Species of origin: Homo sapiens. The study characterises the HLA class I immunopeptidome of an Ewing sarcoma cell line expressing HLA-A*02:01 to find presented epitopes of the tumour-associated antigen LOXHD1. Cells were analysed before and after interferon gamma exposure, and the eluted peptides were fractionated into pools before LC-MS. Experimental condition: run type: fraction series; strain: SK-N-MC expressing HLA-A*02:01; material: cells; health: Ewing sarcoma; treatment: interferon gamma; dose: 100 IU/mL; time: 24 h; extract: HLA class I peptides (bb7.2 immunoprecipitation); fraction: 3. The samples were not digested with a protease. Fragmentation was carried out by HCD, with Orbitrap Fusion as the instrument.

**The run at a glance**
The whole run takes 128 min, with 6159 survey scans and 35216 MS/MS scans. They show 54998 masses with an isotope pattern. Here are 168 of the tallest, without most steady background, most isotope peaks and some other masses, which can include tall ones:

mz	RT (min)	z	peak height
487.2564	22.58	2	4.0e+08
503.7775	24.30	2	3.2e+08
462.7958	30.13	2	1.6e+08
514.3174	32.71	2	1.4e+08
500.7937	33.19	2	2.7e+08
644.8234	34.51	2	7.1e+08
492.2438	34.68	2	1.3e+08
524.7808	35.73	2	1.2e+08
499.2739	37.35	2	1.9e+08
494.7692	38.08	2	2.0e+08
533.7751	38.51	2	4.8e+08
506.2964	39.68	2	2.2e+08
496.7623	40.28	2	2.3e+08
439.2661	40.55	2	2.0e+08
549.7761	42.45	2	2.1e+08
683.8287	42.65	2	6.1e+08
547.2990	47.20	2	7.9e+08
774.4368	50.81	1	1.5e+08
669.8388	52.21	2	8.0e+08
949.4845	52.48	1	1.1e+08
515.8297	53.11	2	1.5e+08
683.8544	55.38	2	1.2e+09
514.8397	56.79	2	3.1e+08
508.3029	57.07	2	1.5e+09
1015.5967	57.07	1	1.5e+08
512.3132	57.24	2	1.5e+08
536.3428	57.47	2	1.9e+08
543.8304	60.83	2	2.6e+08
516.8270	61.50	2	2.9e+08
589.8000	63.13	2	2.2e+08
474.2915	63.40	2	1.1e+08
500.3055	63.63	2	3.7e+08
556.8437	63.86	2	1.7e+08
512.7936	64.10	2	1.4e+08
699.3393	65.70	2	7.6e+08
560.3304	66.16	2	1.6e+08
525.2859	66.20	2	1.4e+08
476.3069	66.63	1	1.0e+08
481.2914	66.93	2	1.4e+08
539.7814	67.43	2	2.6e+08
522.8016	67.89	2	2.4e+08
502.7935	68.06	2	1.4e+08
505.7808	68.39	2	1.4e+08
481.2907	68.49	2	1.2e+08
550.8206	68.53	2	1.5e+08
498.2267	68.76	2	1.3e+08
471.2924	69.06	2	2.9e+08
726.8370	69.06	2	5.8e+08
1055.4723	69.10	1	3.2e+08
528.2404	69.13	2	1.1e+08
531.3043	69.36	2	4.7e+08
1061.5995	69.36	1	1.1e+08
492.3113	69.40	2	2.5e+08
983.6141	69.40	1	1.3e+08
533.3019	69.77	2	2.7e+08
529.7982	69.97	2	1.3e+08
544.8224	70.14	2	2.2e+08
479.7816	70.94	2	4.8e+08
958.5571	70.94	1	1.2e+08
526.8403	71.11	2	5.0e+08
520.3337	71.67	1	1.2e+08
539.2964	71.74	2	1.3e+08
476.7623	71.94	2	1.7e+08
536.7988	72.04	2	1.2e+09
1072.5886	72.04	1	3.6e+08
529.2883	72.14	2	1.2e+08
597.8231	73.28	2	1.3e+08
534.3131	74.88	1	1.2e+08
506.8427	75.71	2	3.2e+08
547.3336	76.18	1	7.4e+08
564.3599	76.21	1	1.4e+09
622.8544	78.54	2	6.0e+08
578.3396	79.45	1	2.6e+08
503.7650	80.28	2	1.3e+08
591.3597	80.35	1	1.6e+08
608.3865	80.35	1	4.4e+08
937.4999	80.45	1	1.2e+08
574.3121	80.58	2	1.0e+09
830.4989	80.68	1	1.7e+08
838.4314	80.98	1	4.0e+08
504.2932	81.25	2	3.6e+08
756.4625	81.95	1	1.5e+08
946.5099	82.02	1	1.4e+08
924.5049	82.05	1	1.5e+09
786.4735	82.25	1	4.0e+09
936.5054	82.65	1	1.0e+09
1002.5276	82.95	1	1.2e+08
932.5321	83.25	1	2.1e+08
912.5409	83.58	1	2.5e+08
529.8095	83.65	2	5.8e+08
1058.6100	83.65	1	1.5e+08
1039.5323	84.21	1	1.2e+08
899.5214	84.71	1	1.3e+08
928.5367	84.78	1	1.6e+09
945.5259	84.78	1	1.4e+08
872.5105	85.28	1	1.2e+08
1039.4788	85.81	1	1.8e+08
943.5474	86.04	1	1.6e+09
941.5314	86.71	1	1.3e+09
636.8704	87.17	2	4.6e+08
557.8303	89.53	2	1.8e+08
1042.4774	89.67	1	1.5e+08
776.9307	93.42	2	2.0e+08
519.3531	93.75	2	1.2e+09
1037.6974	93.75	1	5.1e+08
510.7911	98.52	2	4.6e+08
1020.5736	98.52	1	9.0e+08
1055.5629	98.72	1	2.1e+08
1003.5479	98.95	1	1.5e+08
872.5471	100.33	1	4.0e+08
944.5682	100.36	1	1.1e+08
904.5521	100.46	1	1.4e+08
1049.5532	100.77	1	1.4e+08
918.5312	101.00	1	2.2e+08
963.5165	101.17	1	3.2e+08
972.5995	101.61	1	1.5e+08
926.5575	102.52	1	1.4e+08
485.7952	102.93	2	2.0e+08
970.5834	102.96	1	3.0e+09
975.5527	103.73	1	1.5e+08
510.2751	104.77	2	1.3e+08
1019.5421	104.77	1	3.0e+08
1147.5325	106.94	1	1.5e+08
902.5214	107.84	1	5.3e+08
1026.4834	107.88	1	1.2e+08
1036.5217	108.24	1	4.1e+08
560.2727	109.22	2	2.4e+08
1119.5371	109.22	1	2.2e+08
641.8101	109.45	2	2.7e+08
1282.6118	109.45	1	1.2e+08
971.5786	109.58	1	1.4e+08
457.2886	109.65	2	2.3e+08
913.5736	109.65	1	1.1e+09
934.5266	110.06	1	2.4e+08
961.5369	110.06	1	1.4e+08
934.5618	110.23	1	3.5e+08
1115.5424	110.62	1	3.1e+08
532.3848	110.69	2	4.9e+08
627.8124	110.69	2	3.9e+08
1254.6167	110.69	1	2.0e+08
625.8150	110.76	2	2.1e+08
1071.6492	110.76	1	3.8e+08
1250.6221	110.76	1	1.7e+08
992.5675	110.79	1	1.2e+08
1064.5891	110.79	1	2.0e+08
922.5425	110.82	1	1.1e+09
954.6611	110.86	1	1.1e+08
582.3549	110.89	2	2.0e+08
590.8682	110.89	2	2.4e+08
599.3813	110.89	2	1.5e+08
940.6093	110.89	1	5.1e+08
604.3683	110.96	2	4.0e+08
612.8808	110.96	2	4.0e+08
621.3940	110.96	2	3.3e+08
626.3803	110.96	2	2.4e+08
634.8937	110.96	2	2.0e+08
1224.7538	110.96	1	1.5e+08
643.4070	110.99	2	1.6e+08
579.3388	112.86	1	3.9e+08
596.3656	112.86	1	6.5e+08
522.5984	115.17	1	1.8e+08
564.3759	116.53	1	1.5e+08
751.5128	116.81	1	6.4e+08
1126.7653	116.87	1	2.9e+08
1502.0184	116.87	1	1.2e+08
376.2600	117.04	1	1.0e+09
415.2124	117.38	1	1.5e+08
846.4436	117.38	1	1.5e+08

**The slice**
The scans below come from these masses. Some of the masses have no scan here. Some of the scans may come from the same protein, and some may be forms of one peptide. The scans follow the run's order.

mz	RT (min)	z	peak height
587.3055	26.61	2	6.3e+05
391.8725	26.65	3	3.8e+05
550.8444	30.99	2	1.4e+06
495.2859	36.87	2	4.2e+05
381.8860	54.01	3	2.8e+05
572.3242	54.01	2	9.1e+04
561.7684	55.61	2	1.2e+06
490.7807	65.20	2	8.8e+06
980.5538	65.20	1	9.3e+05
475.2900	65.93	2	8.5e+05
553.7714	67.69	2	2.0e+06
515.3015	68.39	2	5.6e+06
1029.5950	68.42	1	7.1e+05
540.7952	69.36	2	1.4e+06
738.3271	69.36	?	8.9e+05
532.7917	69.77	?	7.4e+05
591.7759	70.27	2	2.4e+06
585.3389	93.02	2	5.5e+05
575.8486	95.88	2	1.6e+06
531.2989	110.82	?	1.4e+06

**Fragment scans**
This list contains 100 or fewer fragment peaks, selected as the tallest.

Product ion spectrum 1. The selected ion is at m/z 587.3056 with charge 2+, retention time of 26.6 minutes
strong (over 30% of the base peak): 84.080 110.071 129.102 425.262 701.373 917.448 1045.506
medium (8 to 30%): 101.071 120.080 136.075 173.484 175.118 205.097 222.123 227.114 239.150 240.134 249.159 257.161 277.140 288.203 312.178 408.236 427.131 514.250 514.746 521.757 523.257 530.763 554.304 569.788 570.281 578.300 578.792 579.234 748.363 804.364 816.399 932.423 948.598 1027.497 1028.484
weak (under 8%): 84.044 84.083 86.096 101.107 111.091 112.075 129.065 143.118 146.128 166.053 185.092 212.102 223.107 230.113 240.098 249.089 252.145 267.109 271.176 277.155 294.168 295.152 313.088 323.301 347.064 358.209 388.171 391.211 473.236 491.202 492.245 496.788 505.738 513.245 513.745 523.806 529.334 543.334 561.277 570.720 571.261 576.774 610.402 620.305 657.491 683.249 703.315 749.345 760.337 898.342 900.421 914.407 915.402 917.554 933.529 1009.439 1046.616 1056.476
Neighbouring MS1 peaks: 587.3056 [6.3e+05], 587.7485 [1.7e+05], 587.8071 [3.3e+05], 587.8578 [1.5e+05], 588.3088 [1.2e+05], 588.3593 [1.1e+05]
Fragment assignments:
84.04  imm. E-H2O
84.08  imm. K-NH3
86.10  imm. L/I
101.07  imm. Q
101.11  a(1)
110.07  imm. H
120.08  imm. F
212.10  int. QT-H2O
230.11  int. QT
239.15  b(2)-H2O
240.13  b(2)-NH3
257.16  b(2)
267.11  int. EH
271.18  y(2)-NH3
288.20  y(2)
294.17  int. HR
358.21  b(3)
408.24  y(3)-NH3
425.26  y(3)
473.24  b(4)
513.25  b(8)-NH3++
513.75  b(8)-NH3++ isotope
514.25  y(8)-H2O++
514.75  y(8)-NH3++
521.76  b(8)++
523.26  y(8)++
554.30  y(4)
570.28  int. FEHR
578.30  prec-H2O++
578.79  prec-NH3++
620.31  b(5)
701.37  y(5)
749.35  b(6)
816.40  y(6)
900.42  y(7)-NH3
917.45  y(7)
1027.50  y(8)-H2O
1028.48  y(8)-NH3
1045.51  y(8)
Assignment: KQTDFEHRI
Assignment confidence: 99%
Could also be: -

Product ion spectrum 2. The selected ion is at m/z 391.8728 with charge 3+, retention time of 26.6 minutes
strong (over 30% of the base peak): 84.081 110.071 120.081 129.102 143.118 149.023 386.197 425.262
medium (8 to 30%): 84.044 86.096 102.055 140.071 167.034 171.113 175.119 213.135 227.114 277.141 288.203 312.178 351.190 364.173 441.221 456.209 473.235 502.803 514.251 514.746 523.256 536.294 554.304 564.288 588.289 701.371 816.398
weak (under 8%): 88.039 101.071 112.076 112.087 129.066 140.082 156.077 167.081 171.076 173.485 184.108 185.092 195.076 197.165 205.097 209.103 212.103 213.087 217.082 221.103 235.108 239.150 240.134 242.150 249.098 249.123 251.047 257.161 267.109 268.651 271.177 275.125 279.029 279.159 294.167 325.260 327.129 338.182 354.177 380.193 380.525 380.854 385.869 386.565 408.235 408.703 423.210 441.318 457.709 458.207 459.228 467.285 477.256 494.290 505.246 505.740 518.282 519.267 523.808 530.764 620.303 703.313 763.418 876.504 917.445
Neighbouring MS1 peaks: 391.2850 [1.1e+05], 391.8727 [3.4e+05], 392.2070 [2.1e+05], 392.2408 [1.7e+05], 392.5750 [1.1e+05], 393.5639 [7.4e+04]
Same neutral mass as scan 1, in a different charge state and at about the same time. Shared peaks include that scan's b(5), y(2), y(3), y(4), y(5), y(6), y(7) and y(8)++.
Fragment assignments:
84.04  imm. E-H2O
84.08  imm. K-NH3
86.10  imm. L/I
88.04  imm. D
101.07  imm. Q
102.06  imm. E
110.07  imm. H
112.09  imm. R-NH3
120.08  b(2)-H2O++
213.14  y(3)++
217.08  int. TD
239.15  b(2)-H2O
240.13  b(2)-NH3
249.10  int. EH-H2O
257.16  b(2)
267.11  int. EH
268.65  y(4)-H2O++
271.18  y(2)-NH3
288.20  y(2)
294.17  int. HR
351.19  y(5)++
385.87  prec-H2O+++
386.20  prec-NH3+++
408.24  y(3)-NH3
408.70  y(6)++
423.21  int. EHR
425.26  y(3)
456.21  b(4)-NH3
459.23  y(7)++
473.24  b(4)
514.25  y(8)-H2O++
514.75  y(8)-NH3++
523.26  y(8)++
536.29  y(4)-H2O
554.30  y(4)
620.30  b(5)
701.37  y(5)
816.40  y(6)
917.45  y(7)
Assignment: KQTDFEHRI
Assignment confidence: 99%
Could also be: -
Another precursor seems to contribute: KLGLAKSIHHA, 3+, precursor 392.24. Ions: y(2) 227.11, y(3) 364.17, y(4) 477.26, y(5) 564.29, y(7) 763.42, y(8) 876.50

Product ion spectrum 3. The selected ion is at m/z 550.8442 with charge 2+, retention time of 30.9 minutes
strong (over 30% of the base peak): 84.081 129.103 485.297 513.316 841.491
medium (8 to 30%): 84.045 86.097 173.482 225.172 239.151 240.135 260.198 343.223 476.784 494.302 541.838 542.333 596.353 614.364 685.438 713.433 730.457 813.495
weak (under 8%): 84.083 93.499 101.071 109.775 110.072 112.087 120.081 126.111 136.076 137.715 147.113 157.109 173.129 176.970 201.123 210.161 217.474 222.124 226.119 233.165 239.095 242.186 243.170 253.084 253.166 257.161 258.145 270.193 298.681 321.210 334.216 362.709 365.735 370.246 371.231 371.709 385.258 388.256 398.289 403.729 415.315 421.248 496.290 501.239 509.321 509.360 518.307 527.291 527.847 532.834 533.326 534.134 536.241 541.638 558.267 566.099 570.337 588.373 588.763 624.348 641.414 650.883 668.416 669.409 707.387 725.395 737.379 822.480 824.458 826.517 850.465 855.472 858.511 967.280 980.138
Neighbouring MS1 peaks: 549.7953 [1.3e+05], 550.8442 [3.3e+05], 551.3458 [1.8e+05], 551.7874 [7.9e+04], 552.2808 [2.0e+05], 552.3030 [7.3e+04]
Fragment assignments:
84.05  imm. Q-NH3
84.08  imm. K-NH3
86.10  imm. L/I
101.07  imm. Q
112.09  imm. R-NH3
173.13  int. TV-CO
201.12  int. TV
242.19  y(2)-H2O
243.17  y(2)-NH3
253.17  b(2)-NH3
257.16  b(4)++
260.20  y(2)
270.19  b(2)
298.68  b(5)-H2O++
370.25  y(3)-H2O
371.23  y(3)-NH3
388.26  y(3)
398.29  b(3)
421.25  b(7)++
476.78  b(8)-NH3++
485.30  b(8)++
496.29  b(4)-NH3
513.32  b(4)
541.84  prec-H2O++
542.33  prec-NH3++
588.37  y(5)
596.35  b(5)-H2O
614.36  b(5)
685.44  a(6)
713.43  b(6)
813.50  a(7)
824.46  b(7)-NH3
841.49  b(7)
Assignment: RIKDTVQKL
Assignment confidence: 99%
Could also be: -

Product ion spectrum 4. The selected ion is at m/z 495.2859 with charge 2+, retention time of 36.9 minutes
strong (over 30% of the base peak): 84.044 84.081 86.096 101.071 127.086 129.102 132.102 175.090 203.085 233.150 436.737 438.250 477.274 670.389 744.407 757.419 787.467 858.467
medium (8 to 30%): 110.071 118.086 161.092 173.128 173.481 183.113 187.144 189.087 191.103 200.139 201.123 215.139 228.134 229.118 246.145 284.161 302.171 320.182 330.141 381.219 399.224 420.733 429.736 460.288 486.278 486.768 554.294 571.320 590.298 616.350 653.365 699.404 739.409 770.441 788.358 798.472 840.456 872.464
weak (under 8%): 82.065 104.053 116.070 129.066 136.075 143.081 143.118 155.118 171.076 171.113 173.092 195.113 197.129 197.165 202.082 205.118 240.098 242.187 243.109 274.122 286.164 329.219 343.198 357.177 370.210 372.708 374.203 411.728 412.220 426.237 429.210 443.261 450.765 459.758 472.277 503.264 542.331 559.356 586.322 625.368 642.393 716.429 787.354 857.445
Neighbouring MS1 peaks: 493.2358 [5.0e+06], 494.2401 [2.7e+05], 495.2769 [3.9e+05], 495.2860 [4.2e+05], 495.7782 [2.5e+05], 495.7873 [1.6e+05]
Fragment assignments:
84.04  imm. Q-NH3
84.08  imm. K-NH3
86.10  imm. L/I
101.07  imm. Q
132.10  y(1)
215.14  y(2)-H2O
233.15  y(2)
242.19  b(2)
286.16  b(5)++
302.17  y(3)-H2O
320.18  y(3)
329.22  b(3)
330.14  int. SNQ
370.21  b(7)-H2O++
420.73  b(8)-H2O++
426.24  b(4)-NH3
429.21  int. SNQV
429.74  b(8)++
443.26  b(4)
486.28  prec-H2O++
486.77  prec-NH3++
554.29  b(5)-NH3
571.32  b(5)
642.39  a(6)
653.37  b(6)-NH3
670.39  b(6)
739.41  b(7)-H2O
757.42  b(7)
840.46  b(8)-H2O
858.47  b(8)
Assignment: KLSNQVSTI
Assignment confidence: 99%
Could also be: -
Another precursor seems to contribute: AMAKTLQQV, 2+, precursor 495.28. Ions: y(1) 118.09, b(2) 203.09, y(2) 246.15, b(3) 274.12, y(3) 374.20, b(5) 503.26, b(6) 616.35, y(6) 716.43, b(7) 744.41, y(7) 787.47, b(8) 872.46

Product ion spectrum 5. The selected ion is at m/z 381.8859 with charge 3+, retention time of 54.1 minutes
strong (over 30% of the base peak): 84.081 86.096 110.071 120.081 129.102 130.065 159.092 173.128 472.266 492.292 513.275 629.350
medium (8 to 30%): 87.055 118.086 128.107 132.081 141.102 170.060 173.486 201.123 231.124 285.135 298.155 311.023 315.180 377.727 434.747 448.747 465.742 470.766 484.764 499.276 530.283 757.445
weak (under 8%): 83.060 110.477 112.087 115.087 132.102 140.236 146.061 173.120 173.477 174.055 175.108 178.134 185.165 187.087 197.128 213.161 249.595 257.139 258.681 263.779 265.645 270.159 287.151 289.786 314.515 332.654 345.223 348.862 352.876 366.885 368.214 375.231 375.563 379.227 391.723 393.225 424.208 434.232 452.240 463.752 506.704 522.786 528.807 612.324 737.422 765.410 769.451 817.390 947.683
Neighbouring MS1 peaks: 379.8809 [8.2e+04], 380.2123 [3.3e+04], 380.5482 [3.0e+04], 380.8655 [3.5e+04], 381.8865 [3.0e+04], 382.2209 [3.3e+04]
Fragment assignments:
84.08  imm. K-NH3
86.10  imm. L/I
110.07  imm. H
112.09  imm. R-NH3
118.09  y(1)
120.08  imm. F
159.09  imm. W
173.13  a(2)
201.12  b(2)
257.14  int. HF-CO
285.14  int. HF
315.18  y(5)++
345.22  y(3)
352.88  y(8)+++
379.23  y(6)++
452.24  int. WKH
463.75  y(7)-NH3++
472.27  y(7)++
492.29  y(4)
528.81  y(8)++
612.32  y(5)-NH3
629.35  y(5)
757.45  y(6)
Assignment: SLWKHFRAV
Assignment confidence: 99%
Could also be: -

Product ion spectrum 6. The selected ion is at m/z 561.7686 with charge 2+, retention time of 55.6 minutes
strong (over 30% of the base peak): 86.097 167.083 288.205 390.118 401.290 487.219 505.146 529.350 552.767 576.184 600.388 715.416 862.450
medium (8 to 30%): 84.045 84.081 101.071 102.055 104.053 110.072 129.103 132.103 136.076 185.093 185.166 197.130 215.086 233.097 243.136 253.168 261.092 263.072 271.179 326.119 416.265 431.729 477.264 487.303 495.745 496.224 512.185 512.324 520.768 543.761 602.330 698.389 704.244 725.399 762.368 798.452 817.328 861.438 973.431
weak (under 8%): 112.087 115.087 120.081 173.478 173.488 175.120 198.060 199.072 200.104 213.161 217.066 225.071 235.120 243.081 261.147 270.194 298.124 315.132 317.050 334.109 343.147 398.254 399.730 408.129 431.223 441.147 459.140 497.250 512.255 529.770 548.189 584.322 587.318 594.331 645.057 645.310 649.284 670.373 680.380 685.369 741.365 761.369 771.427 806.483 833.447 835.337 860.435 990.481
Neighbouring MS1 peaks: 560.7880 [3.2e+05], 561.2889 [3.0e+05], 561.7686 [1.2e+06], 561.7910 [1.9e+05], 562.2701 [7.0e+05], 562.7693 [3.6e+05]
Fragment assignments:
84.05  imm. E-H2O
86.10  imm. L/I
101.07  imm. Q
102.06  a(1)
104.05  imm. M
112.09  imm. R-NH3
132.10  y(1)
200.10  int. AQ
233.10  a(2)
243.08  b(2)-H2O
261.09  b(2)
263.07  int. M[Oxidation]D
270.19  y(2)-H2O
271.18  y(2)-NH3
288.21  y(2)
315.13  int. DAQ
334.11  int. M[Oxidation]DA
390.12  b(3)-H2O
398.25  int. QLR
399.73  y(7)-CH4SO++
401.29  y(3)
408.13  b(3)
431.73  y(7)++
487.22  b(8)-H2O++
496.22  b(8)++
497.25  y(8)++
505.15  b(4)-H2O
512.32  y(4)-NH3
529.35  y(4)
529.77  prec-CH4SO++
552.77  prec-H2O++
576.18  b(5)-H2O
600.39  y(5)
698.39  y(6)-NH3
704.24  b(6)-H2O
715.42  y(6)
798.45  y(7)-CH4SO
817.33  b(7)-H2O
835.34  b(7)
862.45  y(7)
973.43  b(8)-H2O
Assignment: EMM[Oxidation]DAQLRL
Assignment confidence: 99%
Could also be: -

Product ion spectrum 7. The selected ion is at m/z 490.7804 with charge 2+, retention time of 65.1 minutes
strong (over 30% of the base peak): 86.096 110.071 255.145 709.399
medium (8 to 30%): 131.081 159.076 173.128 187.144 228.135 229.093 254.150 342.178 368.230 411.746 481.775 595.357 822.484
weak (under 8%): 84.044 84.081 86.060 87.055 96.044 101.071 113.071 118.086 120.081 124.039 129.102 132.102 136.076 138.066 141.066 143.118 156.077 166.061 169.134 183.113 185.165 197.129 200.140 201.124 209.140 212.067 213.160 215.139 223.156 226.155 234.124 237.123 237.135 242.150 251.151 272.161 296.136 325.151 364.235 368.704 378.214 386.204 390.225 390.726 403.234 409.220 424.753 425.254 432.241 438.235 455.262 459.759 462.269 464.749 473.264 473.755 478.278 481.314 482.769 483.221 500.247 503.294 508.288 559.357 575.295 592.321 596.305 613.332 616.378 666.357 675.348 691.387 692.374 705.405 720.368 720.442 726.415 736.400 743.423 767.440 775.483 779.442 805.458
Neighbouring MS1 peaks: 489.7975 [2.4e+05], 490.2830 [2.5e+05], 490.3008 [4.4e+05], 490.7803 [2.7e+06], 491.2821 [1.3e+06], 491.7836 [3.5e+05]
Fragment assignments:
86.10  imm. L/I
87.06  imm. N
110.07  imm. H
118.09  y(1)
131.08  a(2)
141.07  b(2)-H2O
159.08  b(2)
187.14  int. TI-CO
197.13  int. TI-H2O
200.14  int. IN-CO
215.14  int. TI
223.16  int. IH-CO
228.14  int. IN
229.09  int. NN
237.14  y(2)-H2O
251.15  int. IH
254.15  b(3)-H2O
255.15  y(2)
272.16  b(3)
342.18  int. INN
364.24  int. LIH
368.23  y(3)
386.20  b(4)
403.23  y(7)-NH3++
411.75  y(7)++
432.24  b(8)++
455.26  int. INNL
462.27  y(8)++
478.28  int. NLIH
481.31  y(4)
481.78  prec-H2O++
483.22  b(5)-NH3
500.25  b(5)
595.36  y(5)
596.31  b(6)-NH3
613.33  b(6)
692.37  y(6)-NH3
709.40  y(6)
726.42  b(7)
805.46  y(7)-NH3
822.48  y(7)
Assignment: GTINNLIHV
Assignment confidence: 99%
Could also be: -

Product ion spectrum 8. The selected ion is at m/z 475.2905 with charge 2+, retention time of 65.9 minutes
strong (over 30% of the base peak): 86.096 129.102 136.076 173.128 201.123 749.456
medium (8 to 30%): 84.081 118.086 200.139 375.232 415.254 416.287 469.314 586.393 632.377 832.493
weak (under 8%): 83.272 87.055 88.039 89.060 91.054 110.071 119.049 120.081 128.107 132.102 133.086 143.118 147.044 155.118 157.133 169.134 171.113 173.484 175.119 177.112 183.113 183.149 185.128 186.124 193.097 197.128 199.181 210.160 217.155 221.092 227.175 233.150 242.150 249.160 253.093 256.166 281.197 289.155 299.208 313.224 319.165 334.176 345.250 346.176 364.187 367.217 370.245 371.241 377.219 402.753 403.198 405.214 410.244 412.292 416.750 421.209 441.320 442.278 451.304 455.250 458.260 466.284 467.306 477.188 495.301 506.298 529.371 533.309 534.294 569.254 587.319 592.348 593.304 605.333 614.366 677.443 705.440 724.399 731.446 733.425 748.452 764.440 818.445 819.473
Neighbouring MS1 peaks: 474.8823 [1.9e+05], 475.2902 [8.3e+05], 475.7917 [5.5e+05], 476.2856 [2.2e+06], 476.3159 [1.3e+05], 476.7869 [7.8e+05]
Fragment assignments:
84.08  imm. K-NH3
86.10  imm. L/I
118.09  y(1)
136.08  imm. Y
143.12  int. GI-CO
157.13  int. IA-CO
171.11  int. GI
173.13  a(2)
183.11  b(2)-H2O
185.13  int. IA
193.10  int. YG-CO
200.14  int. AK
201.12  b(2)
217.16  y(2)
221.09  int. YG
242.15  int. GIA
299.21  int. AKV
313.22  int. IAK
334.18  int. LYG
345.25  y(3)
346.18  b(3)-H2O
364.19  b(3)
367.22  b(7)++
370.25  int. GIAK
375.23  y(7)++
403.20  b(4)-H2O
405.21  int. YGIA
412.29  int. IAKV
416.29  y(4)
416.75  b(8)++
421.21  b(4)
466.28  prec-H2O++
506.30  a(5)
529.37  y(5)
534.29  b(5)
586.39  y(6)
587.32  b(6)-H2O
605.33  b(6)
733.43  b(7)
749.46  y(7)
832.49  b(8)
Assignment: SLYGIAKVV
Assignment confidence: 99%
Could also be: -

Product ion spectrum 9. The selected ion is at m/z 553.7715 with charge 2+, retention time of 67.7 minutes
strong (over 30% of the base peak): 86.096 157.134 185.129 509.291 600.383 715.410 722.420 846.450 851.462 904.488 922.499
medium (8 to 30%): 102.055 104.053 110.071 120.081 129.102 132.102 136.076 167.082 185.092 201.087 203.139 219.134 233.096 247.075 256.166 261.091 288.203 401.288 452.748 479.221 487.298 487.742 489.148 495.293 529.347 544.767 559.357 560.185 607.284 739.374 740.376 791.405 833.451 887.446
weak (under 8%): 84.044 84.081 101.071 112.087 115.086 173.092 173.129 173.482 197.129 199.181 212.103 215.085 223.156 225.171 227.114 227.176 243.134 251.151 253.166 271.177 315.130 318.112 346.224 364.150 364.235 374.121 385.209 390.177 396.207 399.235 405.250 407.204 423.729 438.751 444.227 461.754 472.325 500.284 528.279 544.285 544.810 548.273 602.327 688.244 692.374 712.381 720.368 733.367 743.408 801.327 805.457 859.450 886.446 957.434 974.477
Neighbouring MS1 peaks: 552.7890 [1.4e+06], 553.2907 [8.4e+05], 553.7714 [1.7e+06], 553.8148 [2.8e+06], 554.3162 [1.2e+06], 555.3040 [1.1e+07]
Against scan 6, this peptide measures about 15.99 Da lighter. Recurring here: scan 6's b(2), y(1), y(2), y(3), y(4), y(5) and y(6). Shifted by that mass, divided by the ion's charge: scan 6's y(7) to 846.45, y(7)++ to 423.73.
Fragment assignments:
84.04  imm. E-H2O
86.10  imm. L/I
101.07  imm. Q
102.06  a(1)
104.05  imm. M
112.09  imm. R-NH3
132.10  y(1)
233.10  a(2)
261.09  b(2)
271.18  y(2)-NH3
288.20  y(2)
315.13  int. DAQ
318.11  int. MDA
374.12  b(3)-H2O
401.29  y(3)
423.73  y(7)++
479.22  b(8)-H2O++
489.15  b(4)-H2O
529.35  y(4)
544.77  prec-H2O++
560.19  b(5)-H2O
600.38  y(5)
688.24  b(6)-H2O
715.41  y(6)
801.33  b(7)-H2O
846.45  y(7)
957.43  b(8)-H2O
Assignment: EMMDAQLRL
Assignment confidence: 99%
Could also be: -
Another precursor seems to contribute: ALAEYSRLLA, 2+, precursor 553.81. Ions: b(2) 185.13, y(2) 203.14, b(3) 256.17, b(4) 385.21, y(4) 472.33, b(5) 548.27, y(5) 559.36, y(6) 722.42, b(7) 791.41, y(7) 851.46, b(8) 904.49, y(8) 922.50

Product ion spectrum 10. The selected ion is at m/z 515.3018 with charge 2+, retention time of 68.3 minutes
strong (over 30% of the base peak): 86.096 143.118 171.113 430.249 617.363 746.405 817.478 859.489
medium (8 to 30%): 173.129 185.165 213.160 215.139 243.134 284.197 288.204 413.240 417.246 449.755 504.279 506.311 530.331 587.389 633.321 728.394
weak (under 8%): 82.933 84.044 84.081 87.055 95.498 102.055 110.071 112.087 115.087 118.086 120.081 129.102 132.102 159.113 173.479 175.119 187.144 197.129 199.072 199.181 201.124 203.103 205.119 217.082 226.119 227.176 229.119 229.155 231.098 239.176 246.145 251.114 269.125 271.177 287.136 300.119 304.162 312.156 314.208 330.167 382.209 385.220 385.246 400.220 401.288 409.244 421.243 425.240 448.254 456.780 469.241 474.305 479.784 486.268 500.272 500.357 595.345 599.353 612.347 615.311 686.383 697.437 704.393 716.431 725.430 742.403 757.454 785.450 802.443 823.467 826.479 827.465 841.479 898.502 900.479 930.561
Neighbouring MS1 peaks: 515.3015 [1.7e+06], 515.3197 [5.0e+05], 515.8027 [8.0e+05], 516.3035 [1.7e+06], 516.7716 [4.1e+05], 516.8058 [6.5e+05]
Fragment assignments:
84.04  imm. E-H2O
86.10  imm. L/I
102.06  imm. E
112.09  imm. R-NH3
132.10  y(1)
143.12  a(2)
171.11  b(2)
173.13  int. SI-CO
185.17  int. VL-CO
199.07  int. ES-H2O
201.12  int. SI
213.16  int. VL
215.14  int. LE-CO
217.08  int. ES
243.13  int. LE
271.18  y(2)-NH3
284.20  b(3)
288.20  y(2)
312.16  int. LES-H2O
330.17  int. LES
385.25  a(4)
400.22  y(3)-NH3
413.24  b(4)
417.25  y(3)
421.24  y(7)-H2O++
430.25  y(7)++
449.76  b(8)++
479.78  y(8)++
486.27  int. SIER
500.27  b(5)
530.33  y(4)
595.35  b(6)-H2O
599.35  y(5)-H2O
617.36  y(5)
728.39  y(6)-H2O
742.40  b(7)
746.41  y(6)
841.48  y(7)-H2O
859.49  y(7)
898.50  b(8)
Assignment: AVLESIERL
Assignment confidence: 99%
Could also be: -

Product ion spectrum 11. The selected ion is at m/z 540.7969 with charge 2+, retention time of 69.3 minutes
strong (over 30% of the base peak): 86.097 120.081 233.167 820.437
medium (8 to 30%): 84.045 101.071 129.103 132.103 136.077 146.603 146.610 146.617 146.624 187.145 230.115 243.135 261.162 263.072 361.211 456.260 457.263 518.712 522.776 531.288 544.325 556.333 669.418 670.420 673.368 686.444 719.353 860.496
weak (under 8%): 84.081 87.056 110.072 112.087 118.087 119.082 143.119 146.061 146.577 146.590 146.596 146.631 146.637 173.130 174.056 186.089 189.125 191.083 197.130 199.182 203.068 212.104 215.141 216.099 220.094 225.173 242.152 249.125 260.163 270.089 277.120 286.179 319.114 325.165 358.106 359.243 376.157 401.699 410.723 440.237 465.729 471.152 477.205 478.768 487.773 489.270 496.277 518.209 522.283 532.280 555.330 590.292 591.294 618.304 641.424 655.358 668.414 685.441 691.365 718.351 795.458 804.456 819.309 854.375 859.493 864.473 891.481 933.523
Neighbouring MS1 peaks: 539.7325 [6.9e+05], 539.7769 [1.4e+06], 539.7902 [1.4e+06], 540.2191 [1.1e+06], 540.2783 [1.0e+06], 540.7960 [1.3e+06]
Fragment assignments:
84.05  imm. E-H2O
86.10  imm. L/I
101.07  imm. Q
112.09  imm. R-NH3
120.08  imm. F
233.17  a(2)
261.16  b(2)
359.24  y(3)
410.72  y(7)++
496.28  b(8)++
544.33  y(5)
655.36  y(6)-H2O
673.37  y(6)
820.44  y(7)
933.52  y(8)
Assignment: FLFEGQRIA
Assignment confidence: 99%
Could also be: -
Another precursor seems to contribute: TIM[Oxidation]DLQTQL, 2+, precursor 539.78. Ions: y(1) 132.10, b(2) 215.14, y(2) 260.16, y(3) 361.21, b(4) 477.21, y(4) 489.27, b(5) 590.29, b(6) 718.35

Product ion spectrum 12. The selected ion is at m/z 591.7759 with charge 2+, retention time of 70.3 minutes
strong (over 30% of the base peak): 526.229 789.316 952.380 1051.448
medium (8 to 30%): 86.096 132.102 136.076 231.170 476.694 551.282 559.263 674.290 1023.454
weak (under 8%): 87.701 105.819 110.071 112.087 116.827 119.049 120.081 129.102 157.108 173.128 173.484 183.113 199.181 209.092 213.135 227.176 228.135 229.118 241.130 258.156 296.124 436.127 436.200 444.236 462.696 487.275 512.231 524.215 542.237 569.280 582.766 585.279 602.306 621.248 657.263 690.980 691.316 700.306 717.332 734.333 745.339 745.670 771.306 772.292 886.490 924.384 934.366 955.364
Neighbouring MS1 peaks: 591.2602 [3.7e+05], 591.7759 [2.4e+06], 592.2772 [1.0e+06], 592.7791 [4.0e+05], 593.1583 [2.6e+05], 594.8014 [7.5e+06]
Fragment assignments:
86.10  imm. L/I
112.09  imm. R-NH3
132.10  y(1)
136.08  imm. Y
231.17  y(2)
241.13  b(2)-NH3
258.16  b(2)
444.24  b(3)
476.69  b(7)++
526.23  b(8)++
542.24  b(4)-NH3
559.26  b(4)
582.77  prec-H2O++
657.26  b(5)-NH3
674.29  b(5)
771.31  b(6)-H2O
772.29  b(6)-NH3
789.32  b(6)
924.38  a(7)
934.37  b(7)-H2O
952.38  b(7)
1023.45  a(8)
1051.45  b(8)
Assignment: RTWDDDYVL
Assignment confidence: 99%
Could also be: -

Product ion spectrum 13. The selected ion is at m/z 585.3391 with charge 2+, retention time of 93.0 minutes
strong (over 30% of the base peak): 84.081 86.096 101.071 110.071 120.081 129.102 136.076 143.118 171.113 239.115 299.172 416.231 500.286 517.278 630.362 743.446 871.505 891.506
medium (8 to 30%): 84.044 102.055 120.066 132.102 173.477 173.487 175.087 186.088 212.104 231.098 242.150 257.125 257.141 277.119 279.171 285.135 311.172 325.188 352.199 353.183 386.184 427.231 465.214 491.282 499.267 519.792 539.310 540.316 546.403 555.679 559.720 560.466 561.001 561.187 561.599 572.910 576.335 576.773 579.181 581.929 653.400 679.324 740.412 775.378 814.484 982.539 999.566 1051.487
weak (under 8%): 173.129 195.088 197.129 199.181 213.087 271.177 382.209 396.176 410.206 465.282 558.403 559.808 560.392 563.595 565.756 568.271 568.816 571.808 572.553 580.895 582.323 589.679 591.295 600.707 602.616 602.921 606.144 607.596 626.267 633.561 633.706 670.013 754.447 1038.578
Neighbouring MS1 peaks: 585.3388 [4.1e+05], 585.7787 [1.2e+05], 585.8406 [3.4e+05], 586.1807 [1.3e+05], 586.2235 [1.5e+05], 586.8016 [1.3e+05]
Fragment assignments:
84.04  imm. Q-NH3
86.10  imm. L/I
101.07  imm. Q
110.07  imm. H
120.08  imm. F
132.10  y(1)
143.12  a(2)
171.11  b(2)
186.09  int. QG
239.12  int. TH
242.15  int. LQ
257.13  int. QGA
257.14  int. HF-CO
271.18  a(3)
279.17  y(2)
285.14  int. HF
299.17  b(3)
352.20  int. LTH
386.18  int. THF
410.21  b(5)-NH3
416.23  y(3)
427.23  b(5)
465.28  int. LLTH
491.28  y(9)-H2O++
499.27  y(4)-H2O
500.29  y(9)++
517.28  y(4)
519.79  b(10)++
540.32  b(6)
576.34  prec-H2O++
630.36  y(5)
653.40  b(7)
743.45  y(6)
754.45  b(8)
814.48  y(7)
871.51  y(8)
891.51  b(9)
982.54  y(9)-NH3
999.57  y(9)
1038.58  b(10)
Assignment: GLQGALLTHFL
Assignment confidence: 99%
Could also be: -

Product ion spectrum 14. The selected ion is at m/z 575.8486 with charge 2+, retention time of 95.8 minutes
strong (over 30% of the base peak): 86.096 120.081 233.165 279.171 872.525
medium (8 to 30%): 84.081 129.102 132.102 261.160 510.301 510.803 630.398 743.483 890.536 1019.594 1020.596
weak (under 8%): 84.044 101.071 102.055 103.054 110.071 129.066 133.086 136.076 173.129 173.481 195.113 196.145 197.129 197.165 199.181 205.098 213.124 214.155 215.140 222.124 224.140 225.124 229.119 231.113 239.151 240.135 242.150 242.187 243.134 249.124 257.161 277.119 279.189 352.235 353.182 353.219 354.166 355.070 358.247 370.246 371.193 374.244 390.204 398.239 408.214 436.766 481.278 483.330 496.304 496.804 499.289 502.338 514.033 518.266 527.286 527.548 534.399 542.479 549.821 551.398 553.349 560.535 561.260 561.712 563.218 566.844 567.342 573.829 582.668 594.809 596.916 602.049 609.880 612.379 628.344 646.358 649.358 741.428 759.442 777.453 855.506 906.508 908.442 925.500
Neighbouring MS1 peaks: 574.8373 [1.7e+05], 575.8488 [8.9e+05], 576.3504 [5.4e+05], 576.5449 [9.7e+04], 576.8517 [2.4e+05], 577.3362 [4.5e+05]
Fragment assignments:
84.04  imm. E-H2O
84.08  imm. K-NH3
86.10  imm. L/I
101.07  imm. Q
102.06  imm. E
120.08  imm. F
132.10  y(1)
214.16  int. QI-CO
215.14  int. IE-CO
225.12  int. IE-H2O
233.17  a(2)
242.15  int. QI
242.19  int. LK
243.13  int. IE
249.12  int. EF-CO
257.16  int. KQ
261.16  b(2)
277.12  int. EF
279.17  y(2)
353.18  int. QIE-H2O
370.25  int. LKQ
371.19  int. QIE
374.24  b(3)
390.20  y(3)-H2O
408.21  y(3)
436.77  b(7)++
483.33  int. LLKQ
499.29  int. KQIE
502.34  b(4)
510.30  b(8)++
510.80  b(8)++ isotope
518.27  int. QIEF
566.84  prec-H2O++
630.40  b(5)
649.36  y(5)
743.48  b(6)
759.44  y(6)-H2O
777.45  y(6)
855.51  b(7)-NH3
872.53  b(7)
890.54  y(7)
1019.59  b(8)
1020.60  b(8) isotope
Assignment: FLLKQIEFL
Assignment confidence: 99%
Could also be: -

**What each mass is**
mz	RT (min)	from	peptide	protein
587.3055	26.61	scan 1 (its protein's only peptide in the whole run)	KQTDFEHRI	PFKP (rests on one peptide)
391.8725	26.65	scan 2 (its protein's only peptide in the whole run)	KQTDFEHRI	PFKP (rests on one peptide)
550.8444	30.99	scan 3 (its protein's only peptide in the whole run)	RIKDTVQKL	RMND5A (rests on one peptide)
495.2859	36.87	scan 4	KLSNQVSTI	HECTD1
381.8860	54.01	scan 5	SLWKHFRAV	RNF145
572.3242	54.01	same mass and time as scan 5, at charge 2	SLWKHFRAV	RNF145
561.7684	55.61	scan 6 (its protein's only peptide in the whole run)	EMM[Oxidation]DAQLRL	NDUFB7 (rests on one peptide)
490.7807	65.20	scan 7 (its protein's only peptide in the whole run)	GTINNLIHV	PRKAB2 (rests on one peptide)
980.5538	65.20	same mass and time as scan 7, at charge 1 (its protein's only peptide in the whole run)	GTINNLIHV	PRKAB2 (rests on one peptide)
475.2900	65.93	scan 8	SLYGIAKVV	DENND4C
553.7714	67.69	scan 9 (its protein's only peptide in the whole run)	EMMDAQLRL	NDUFB7 (rests on one peptide)
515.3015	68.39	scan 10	AVLESIERL	HECTD1
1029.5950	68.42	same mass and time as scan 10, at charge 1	AVLESIERL	HECTD1
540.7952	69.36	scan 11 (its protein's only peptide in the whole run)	FLFEGQRIA	SUMO1 (or a close relative) (rests on one peptide)
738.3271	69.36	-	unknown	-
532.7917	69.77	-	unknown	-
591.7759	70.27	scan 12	RTWDDDYVL	HECTD1
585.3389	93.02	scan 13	GLQGALLTHFL	ADAR
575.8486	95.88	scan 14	FLLKQIEFL	ADAR
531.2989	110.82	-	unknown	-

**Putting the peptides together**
- Scans 4, 10 and 12: 3 peptides of E3 ubiquitin-protein ligase HECTD1 (HECTD1, Q9ULT8). These scans cover residues 271-279, 970-978 and 1759-1767 of its 2610 residues.
- Scans 13 and 14: 2 peptides of Double-stranded RNA-specific adenosine deaminase (ADAR, P55265). These scans cover residues 39-47 and 1047-1057 of its 1226 residues.